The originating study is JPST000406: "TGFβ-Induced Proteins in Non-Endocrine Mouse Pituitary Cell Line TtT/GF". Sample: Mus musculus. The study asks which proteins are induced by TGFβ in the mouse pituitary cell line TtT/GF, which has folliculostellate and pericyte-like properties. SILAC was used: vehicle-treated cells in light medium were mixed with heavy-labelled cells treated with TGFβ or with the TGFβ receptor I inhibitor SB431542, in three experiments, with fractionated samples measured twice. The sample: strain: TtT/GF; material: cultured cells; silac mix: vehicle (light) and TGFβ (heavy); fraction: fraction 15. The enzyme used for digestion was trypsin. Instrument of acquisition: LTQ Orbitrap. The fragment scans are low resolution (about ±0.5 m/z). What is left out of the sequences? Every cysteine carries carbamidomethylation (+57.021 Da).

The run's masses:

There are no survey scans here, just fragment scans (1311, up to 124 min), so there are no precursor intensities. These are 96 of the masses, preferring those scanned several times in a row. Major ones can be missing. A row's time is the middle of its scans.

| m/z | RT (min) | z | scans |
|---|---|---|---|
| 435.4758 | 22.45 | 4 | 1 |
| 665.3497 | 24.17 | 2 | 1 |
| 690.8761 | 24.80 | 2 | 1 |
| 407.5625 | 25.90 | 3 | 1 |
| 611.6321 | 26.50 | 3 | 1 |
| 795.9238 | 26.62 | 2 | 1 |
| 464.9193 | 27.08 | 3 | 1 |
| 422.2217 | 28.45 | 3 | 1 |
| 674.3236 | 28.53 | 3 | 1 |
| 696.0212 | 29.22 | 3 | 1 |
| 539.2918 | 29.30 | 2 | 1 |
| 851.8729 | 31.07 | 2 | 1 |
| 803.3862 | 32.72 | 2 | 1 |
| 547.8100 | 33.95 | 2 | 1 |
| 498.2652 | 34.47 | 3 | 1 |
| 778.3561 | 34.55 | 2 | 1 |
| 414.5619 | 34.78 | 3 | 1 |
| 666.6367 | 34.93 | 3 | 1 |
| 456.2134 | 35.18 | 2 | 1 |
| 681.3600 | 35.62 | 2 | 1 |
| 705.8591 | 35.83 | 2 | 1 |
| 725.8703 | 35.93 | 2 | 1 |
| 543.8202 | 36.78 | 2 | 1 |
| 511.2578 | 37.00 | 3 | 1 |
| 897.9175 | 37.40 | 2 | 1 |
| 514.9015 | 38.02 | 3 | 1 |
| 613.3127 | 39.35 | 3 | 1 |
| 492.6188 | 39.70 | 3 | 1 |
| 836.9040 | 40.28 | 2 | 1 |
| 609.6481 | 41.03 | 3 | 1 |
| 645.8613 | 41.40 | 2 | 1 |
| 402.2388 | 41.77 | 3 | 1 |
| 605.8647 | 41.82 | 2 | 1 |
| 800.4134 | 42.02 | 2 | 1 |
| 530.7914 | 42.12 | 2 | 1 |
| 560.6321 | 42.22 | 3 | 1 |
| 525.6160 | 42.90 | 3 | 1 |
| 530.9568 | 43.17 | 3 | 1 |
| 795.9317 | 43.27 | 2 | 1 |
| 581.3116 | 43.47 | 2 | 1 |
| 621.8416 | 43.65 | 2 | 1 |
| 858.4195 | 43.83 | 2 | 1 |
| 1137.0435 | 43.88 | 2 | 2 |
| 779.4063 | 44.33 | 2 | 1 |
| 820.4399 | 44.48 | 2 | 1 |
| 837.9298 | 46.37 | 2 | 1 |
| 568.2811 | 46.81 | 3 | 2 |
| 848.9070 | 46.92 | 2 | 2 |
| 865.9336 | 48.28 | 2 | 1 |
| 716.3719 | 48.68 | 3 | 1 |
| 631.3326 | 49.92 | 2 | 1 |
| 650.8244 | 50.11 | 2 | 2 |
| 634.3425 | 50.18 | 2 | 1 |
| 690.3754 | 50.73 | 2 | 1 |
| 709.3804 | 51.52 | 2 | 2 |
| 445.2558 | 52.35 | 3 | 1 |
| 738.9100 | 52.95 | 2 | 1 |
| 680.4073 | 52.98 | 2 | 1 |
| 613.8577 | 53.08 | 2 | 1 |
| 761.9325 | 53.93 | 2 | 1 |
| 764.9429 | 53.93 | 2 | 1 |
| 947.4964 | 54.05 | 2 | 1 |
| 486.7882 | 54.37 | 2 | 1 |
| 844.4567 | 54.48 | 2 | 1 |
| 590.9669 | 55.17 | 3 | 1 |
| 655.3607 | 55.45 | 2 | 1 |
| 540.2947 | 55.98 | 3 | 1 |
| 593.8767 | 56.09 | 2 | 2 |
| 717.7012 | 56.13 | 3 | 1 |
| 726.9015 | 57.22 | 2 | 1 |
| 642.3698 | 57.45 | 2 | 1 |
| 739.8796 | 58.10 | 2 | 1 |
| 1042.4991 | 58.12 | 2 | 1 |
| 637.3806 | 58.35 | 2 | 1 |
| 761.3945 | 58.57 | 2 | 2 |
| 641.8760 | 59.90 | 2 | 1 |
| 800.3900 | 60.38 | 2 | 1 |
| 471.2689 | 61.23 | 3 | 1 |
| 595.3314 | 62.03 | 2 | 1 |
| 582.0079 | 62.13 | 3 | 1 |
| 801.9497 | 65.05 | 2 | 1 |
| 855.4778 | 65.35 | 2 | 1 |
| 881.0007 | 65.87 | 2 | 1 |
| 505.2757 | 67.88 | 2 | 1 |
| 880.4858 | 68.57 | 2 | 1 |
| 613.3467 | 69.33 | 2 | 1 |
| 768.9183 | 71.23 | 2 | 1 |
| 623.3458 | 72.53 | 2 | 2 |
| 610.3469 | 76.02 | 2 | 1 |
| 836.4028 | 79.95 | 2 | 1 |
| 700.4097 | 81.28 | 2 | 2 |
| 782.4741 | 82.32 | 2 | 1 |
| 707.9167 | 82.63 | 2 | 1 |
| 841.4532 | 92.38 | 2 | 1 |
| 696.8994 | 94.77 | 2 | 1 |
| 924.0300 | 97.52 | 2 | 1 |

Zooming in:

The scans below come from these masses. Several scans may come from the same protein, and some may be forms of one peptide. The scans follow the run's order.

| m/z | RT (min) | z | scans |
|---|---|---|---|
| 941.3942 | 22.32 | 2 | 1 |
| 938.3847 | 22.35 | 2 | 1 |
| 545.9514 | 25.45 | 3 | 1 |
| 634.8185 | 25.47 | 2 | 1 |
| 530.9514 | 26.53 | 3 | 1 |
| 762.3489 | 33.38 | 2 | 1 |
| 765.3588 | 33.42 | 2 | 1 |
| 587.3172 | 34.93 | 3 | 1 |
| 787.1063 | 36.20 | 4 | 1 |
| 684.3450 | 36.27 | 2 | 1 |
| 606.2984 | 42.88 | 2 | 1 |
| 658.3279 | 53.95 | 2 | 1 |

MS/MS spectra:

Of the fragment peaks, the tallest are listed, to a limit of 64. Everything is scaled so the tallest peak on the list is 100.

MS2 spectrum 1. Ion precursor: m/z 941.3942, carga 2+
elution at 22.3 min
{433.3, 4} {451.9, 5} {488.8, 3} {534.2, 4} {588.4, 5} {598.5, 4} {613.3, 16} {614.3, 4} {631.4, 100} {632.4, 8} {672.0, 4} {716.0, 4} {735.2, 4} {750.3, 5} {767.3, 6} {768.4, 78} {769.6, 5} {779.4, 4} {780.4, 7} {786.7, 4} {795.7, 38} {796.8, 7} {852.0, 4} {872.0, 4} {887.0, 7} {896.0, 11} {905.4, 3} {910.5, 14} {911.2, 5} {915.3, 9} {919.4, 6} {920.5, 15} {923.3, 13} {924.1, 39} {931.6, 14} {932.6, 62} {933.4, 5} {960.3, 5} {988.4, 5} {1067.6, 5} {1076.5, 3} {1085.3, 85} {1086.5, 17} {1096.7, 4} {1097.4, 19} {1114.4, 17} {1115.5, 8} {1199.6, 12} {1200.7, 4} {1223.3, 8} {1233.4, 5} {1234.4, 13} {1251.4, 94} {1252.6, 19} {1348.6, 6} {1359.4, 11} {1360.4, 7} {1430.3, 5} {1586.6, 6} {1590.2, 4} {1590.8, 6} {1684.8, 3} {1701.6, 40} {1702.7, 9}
Possible peptides:
1. YQCACNPGYHPTHDR[Label:13C(6)], almost certain
From: Fibrillin-1 (Fbn1, Q61554)
Fragment assignments:
mz,ion
433.3,y3
451.9,b3
534.2,y4
613.3,y5-18
631.4,y5
632.4,y5 13C
716.0,y12^2+
750.3,y6-18
768.4,y6
769.6,y6 13C
780.4,b6-17
795.7,y13^2+
923.3,a8
931.6,y7
932.6,p-18^2+
988.4,y8
1067.6,y9-18
1085.3,y9
1086.5,y9 13C
1097.4,b9-17
1114.4,b9
1115.5,b9 13C
1199.6,y10
1200.7,y10 13C
1233.4,b10-18
1234.4,b10-17
1251.4,b10
1252.6,b10 13C
1348.6,b11
1359.4,y11
1360.4,y11 13C
1586.6,b13
1590.8,y13
1701.6,b14
1702.7,b14 13C

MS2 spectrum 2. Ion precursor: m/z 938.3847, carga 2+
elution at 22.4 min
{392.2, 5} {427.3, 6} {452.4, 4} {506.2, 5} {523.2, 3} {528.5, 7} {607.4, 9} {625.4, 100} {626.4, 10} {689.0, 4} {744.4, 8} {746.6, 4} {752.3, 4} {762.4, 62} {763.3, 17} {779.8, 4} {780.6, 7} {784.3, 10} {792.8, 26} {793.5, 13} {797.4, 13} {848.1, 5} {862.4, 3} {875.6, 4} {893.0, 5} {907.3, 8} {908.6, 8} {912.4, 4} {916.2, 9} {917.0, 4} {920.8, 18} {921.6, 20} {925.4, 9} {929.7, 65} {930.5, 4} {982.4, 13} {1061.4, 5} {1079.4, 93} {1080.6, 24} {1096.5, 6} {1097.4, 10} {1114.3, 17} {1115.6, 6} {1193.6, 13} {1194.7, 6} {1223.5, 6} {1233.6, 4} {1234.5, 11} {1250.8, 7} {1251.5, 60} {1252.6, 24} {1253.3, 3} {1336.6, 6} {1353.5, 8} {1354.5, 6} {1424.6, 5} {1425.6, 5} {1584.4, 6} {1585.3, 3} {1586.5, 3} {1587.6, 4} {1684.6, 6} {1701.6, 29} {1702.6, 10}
Relative to scan 1, the neutral mass is about 6.02 Da lighter. Shared peaks include that scan's b3, b9, b10, b13 and b14. Shifted by that mass: that scan's y3 to 427.3, y4 to 528.5, y5 to 625.4, y6 to 762.4, y7 to 925.4.
Possible peptides:
1. YQCACNPGYHPTHDR, almost certain
From: Fibrillin-1 (Fbn1, Q61554)
Fragment assignments:
mz,ion
427.3,y3
452.4,b3
506.2,b4-17
523.2,b4
528.5,y4
607.4,y5-18
625.4,y5
626.4,y5 13C
744.4,y6-18
762.4,y6
763.3,y6 13C
792.8,y13^2+
797.4,b6
907.3,y7-18
925.4,y7
929.7,p-18^2+
982.4,y8
1061.4,y9-18
1079.4,y9
1080.6,y9 13C
1096.5,b9-18
1097.4,b9-17
1114.3,b9
1193.6,y10
1194.7,y10 13C
1223.5,a10
1233.6,b10-18
1234.5,b10-17
1251.5,b10
1252.6,b10 13C
1336.6,y11-17
1353.5,y11
1354.5,y11 13C
1424.6,y12
1425.6,y12 13C
1584.4,y13
1585.3,y13 13C
1586.5,b13
1684.6,b14-17
1701.6,b14
1702.6,b14 13C

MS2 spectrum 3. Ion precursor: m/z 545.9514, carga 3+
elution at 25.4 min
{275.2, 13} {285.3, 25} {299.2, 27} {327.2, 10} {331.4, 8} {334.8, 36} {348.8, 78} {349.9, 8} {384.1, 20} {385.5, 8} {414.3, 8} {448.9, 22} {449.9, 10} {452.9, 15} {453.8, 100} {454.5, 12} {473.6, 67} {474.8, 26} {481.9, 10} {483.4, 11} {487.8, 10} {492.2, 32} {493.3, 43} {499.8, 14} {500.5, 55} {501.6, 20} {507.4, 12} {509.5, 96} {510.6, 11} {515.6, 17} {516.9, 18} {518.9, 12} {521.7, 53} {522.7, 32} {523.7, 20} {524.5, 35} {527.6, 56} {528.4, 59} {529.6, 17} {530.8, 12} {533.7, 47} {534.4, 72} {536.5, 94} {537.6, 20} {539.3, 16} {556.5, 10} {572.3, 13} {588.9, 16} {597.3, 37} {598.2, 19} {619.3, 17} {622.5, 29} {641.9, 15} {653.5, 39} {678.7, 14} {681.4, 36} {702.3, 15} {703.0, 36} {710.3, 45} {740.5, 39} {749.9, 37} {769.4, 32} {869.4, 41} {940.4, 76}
Possible peptides:
1. HHGQHVAESPYVLR[Label:13C(6)], almost certain
From: Protein O-glucosyltransferase 2 (Poglut2, Q9JHP7)
Fragment assignments:
mz,ion
275.2,b2
299.2,b5^2+
348.8,b6^2+
384.1,b7^2+
483.4,b9-18^2+
492.2,b9^2+
500.5,y13^3+
556.5,y4
588.9,y10^2+
597.3,b5
598.2,b5 13C
622.5,b11^2+
653.5,y5
681.4,y12^2+
740.5,y6
749.9,y13^2+
869.4,y7
940.4,y8

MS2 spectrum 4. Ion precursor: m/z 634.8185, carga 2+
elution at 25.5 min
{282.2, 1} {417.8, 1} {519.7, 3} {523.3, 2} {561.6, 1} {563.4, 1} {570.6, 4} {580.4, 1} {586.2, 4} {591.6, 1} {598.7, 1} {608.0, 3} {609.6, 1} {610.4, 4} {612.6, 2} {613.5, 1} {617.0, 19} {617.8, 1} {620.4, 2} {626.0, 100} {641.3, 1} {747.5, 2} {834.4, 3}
Possible peptides:
1. ETGFSHSQITR[Label:13C(6)], almost certain
From: Calcineurin B homologous protein 1 (Chp1, P61022)
Fragment assignments:
mz,ion
282.2,y2
519.7,y9^2+
523.3,y4
570.6,y10^2+
610.4,y5
626.0,p-18^2+
747.5,y6
834.4,y7

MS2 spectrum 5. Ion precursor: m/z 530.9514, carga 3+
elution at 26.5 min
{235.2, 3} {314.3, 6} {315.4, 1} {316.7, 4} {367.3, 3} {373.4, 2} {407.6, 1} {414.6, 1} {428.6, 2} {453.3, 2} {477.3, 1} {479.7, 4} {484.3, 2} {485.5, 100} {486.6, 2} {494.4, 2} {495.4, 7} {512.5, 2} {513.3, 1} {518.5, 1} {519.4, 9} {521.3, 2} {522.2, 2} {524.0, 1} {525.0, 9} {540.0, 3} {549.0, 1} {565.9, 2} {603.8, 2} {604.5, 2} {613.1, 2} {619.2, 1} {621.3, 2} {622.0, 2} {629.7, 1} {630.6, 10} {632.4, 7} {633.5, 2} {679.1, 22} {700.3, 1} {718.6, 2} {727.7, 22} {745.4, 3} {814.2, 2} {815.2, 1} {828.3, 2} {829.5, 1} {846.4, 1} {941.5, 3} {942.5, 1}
Possible peptides:
1. HPPEASVQIHQVSR[Label:13C(6)], almost certain
From: Latent-transforming growth factor beta-binding protein 1 (Ltbp1, Q8CG19)
Fragment assignments:
mz,ion
235.2,b2
314.3,b3-18
316.7,y5^2+
367.3,y3
453.3,y12^3+
485.5,y13^3+
495.4,y4
525.0,p-18^3+
540.0,b10-18^2+
630.6,y11^2+
632.4,y5
633.5,y5 13C
679.1,y12^2+
727.7,y13^2+
745.4,y6
941.5,b9-18
942.5,b9-18 13C

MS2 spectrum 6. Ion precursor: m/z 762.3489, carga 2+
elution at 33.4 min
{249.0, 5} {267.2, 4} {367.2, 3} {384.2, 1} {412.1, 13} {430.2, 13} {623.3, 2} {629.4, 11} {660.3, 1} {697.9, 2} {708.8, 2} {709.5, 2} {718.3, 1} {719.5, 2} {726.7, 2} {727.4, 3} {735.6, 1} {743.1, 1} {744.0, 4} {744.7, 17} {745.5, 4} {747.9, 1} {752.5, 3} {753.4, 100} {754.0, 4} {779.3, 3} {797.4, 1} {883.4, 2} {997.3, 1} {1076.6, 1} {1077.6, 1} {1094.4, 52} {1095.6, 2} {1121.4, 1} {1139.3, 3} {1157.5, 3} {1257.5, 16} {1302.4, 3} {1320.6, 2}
Possible peptides:
1. EHYPNGVCTVYGK, almost certain
From: F-actin-capping protein subunit alpha-2 (Capza2, P47754)
Fragment assignments:
mz,ion
249.0,b2-18
267.2,b2
367.2,y3
412.1,b3-18
430.2,b3
623.3,b5-18
629.4,y11^2+
727.4,y6
753.4,p-18^2+
779.3,b7-18
797.4,b7
883.4,y8
1076.6,y10-18
1094.4,y10
1095.6,y10 13C
1157.5,b10
1257.5,y11
1302.4,b11-18
1320.6,b11

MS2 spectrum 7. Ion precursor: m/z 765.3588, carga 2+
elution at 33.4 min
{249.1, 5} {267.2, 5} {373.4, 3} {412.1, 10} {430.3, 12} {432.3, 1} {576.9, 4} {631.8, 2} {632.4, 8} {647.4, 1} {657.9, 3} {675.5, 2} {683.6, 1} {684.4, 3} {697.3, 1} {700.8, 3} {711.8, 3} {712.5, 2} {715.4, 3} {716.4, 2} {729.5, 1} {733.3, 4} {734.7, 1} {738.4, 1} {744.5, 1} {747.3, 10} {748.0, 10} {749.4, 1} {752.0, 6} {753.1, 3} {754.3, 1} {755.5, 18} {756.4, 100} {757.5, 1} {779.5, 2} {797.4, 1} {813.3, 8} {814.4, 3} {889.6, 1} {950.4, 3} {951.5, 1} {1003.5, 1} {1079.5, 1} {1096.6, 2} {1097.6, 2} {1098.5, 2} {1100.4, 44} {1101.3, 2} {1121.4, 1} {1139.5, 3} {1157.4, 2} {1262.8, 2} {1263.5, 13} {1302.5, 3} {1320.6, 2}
Relative to scan 6, the neutral mass is about 6.02 Da heavier. The peaks in common include that scan's b2 and b3. Moved by the same mass, divided by the ion's charge: that scan's y3 to 373.4, y6 to 733.3, y10 to 1100.4, y11 to 1263.5, y11^2+ to 632.4.
Possible peptides:
1. EHYPNGVCTVYGK[Label:13C(6)], almost certain
From: F-actin-capping protein subunit alpha-2 (Capza2, P47754)
Fragment assignments:
mz,ion
249.1,b2-18
267.2,b2
373.4,y3
412.1,b3-18
430.3,b3
632.4,y11^2+
700.8,y12^2+
715.4,y6-18
733.3,y6
756.4,p-18^2+
779.5,b7-18
1100.4,y10
1101.3,y10 13C
1139.5,b10-18
1263.5,y11
1302.5,b11-18

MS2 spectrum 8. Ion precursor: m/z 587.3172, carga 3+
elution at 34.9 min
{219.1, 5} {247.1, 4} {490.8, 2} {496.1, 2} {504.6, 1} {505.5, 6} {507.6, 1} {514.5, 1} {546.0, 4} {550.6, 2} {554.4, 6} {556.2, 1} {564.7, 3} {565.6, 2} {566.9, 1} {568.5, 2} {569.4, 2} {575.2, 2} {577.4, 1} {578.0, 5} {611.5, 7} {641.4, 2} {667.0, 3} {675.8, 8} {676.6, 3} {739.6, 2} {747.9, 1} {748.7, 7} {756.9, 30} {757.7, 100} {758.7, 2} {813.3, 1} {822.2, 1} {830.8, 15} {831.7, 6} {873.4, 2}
Possible peptides:
1. VFYELQHSDK[Label:13C(6)]PVGTK[Label:13C(6)], almost certain
From: Ubiquitin carboxyl-terminal hydrolase 7 (Usp7, Q6A4J8)
Fragment assignments:
mz,ion
219.1,a2
247.1,b2
490.8,y9^2+
505.5,y13^3+
611.5,y11^2+
641.4,y6
675.8,b11^2+ or y12^2+
757.7,y13^2+
830.8,y14^2+

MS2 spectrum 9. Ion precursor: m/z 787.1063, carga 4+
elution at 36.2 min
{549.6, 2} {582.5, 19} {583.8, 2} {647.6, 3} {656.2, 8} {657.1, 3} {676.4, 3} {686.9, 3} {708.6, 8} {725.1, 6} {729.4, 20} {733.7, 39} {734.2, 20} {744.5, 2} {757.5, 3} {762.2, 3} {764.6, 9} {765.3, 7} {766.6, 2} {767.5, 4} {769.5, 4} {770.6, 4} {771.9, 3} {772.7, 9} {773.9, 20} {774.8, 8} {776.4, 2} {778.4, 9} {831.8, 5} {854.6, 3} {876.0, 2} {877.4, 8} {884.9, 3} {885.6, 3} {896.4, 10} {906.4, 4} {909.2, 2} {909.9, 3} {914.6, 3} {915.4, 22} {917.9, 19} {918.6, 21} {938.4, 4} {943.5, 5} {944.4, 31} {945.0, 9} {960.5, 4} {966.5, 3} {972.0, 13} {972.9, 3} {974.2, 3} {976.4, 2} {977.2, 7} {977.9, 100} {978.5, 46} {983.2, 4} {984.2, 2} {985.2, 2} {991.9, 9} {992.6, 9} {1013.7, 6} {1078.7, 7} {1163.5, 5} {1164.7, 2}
Possible peptides:
1. TLTSGGHAEHEGK[Label:13C(6)]PYCNHPCYSAMFGPK[Label:13C(6)], almost certain
From: Cysteine-rich protein 1 (Crip1, P63254)
Fragment assignments:
mz,ion
582.5,y10^2+
877.4,y22^3+
896.4,y23^3+
906.4,y8
917.9,y15^2+
944.4,y25^3+
977.9,y26^3+
991.9,b18^2+
1163.5,y10
1164.7,y10 13C

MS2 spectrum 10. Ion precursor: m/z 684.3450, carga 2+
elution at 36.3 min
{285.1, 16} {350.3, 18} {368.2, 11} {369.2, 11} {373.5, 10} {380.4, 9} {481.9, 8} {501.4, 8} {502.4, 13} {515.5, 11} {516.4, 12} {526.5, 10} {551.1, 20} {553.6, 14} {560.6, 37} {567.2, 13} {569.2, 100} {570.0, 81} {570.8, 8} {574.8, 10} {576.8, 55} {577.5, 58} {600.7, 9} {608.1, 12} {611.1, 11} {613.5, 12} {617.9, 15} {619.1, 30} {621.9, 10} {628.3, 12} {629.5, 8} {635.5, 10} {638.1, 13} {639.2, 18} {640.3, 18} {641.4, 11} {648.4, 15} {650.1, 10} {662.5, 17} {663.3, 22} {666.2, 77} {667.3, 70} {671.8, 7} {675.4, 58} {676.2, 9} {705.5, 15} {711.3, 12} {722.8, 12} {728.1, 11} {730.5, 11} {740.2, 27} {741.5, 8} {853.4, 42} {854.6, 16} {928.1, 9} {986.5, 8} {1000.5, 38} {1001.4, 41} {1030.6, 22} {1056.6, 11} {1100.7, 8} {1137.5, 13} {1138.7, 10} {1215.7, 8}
Possible peptides:
1. MVHFLTHYADK[Label:13C(6)], almost certain
From: PAT complex subunit CCDC47 (Ccdc47, Q9D024)
Fragment assignments:
mz,ion
368.2,b3
502.4,y4
569.2,y9^2+
628.3,b5
639.2,y5
675.4,p-18^2+
711.3,b6-18
740.2,y6
853.4,y7
854.6,y7 13C
1000.5,y8
1100.7,b9
1137.5,y9
1215.7,b10

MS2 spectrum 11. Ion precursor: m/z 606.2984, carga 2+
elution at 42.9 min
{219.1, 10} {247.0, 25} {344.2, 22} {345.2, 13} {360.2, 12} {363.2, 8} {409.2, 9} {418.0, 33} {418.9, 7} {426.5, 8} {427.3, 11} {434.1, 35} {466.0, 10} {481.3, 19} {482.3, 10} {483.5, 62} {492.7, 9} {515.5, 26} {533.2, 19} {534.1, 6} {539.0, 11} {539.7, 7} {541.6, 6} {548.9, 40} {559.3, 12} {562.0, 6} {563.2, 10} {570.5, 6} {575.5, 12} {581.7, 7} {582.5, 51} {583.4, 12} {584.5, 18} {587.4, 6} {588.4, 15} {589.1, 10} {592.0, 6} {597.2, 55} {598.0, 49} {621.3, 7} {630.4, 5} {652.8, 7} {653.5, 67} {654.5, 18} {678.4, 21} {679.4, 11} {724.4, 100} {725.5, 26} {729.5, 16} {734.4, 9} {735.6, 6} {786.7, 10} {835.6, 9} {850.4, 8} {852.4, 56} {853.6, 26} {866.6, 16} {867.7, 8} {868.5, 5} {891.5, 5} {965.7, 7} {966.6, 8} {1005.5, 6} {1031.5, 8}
Possible peptides:
1. DMLQAATHYR[Label:13C(6)], almost certain
From: Nuclear pore complex protein Nup133 (Nup133, Q8R0G9)
Fragment assignments:
mz,ion
219.1,a2
247.0,b2
344.2,y2
360.2,b3
481.3,y3
483.5,y8^2+
548.9,y9^2+
559.3,b5
582.5,y4
583.4,y4 13C
597.2,p-18^2+
630.4,b6
653.5,y5
654.5,y5 13C
724.4,y6
725.5,y6 13C
850.4,b8-18
852.4,y7
853.6,y7 13C
1031.5,b9

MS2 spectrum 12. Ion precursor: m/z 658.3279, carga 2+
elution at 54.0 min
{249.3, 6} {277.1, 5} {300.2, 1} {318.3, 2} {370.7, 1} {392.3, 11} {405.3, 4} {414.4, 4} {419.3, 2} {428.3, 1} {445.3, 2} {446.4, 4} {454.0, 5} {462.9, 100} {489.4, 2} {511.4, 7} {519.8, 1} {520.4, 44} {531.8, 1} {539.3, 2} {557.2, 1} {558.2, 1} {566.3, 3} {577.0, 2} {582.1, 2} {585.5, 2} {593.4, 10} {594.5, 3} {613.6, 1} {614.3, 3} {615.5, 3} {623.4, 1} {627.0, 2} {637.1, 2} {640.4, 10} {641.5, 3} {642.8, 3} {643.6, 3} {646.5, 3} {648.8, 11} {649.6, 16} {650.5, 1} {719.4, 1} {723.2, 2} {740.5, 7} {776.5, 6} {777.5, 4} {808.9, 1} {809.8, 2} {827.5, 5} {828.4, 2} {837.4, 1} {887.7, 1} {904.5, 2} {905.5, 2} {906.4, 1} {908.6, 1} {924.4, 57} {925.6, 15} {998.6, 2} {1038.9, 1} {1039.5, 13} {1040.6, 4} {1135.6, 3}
Possible peptides:
1. YLDPSFFQHR[Label:13C(6)], almost certain
From: Transmembrane 9 superfamily member 3 (Tm9sf3, Q9ET30)
Fragment assignments:
mz,ion
249.3,a2
277.1,b2
392.3,b3
405.3,y6-18^2+
414.4,y6^2+
446.4,y3
462.9,y7^2+
489.4,b4
511.4,y8-18^2+
520.4,y8^2+
593.4,y4
594.5,y4 13C
649.6,p-18^2+
740.5,y5
827.5,y6
828.4,y6 13C
924.4,y7
925.6,y7 13C
1039.5,y8
1040.6,y8 13C

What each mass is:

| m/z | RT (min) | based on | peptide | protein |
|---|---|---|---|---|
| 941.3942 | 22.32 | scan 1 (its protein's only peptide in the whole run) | YQCACNPGYHPTHDR[Label:13C(6)] | Fbn1 (rests on one peptide) |
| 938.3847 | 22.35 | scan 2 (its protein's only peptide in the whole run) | YQCACNPGYHPTHDR | Fbn1 (rests on one peptide) |
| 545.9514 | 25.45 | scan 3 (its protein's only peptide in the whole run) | HHGQHVAESPYVLR[Label:13C(6)] | Poglut2 (rests on one peptide) |
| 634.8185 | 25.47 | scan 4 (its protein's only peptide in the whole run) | ETGFSHSQITR[Label:13C(6)] | Chp1 (rests on one peptide) |
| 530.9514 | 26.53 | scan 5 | HPPEASVQIHQVSR[Label:13C(6)] | Ltbp1 |
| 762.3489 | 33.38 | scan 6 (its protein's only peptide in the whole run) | EHYPNGVCTVYGK | Capza2 (rests on one peptide) |
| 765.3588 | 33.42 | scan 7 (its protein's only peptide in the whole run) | EHYPNGVCTVYGK[Label:13C(6)] | Capza2 (rests on one peptide) |
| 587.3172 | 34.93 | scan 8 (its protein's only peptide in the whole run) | VFYELQHSDK[Label:13C(6)]PVGTK[Label:13C(6)] | Usp7 (rests on one peptide) |
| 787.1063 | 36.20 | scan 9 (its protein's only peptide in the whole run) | TLTSGGHAEHEGK[Label:13C(6)]PYCNHPCYSAMFGPK[Label:13C(6)] | Crip1 (rests on one peptide) |
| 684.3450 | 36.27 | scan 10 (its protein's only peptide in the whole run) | MVHFLTHYADK[Label:13C(6)] | Ccdc47 (rests on one peptide) |
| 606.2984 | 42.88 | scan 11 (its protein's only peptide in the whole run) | DMLQAATHYR[Label:13C(6)] | Nup133 (rests on one peptide) |
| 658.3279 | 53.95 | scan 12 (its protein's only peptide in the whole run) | YLDPSFFQHR[Label:13C(6)] | Tm9sf3 (rests on one peptide) |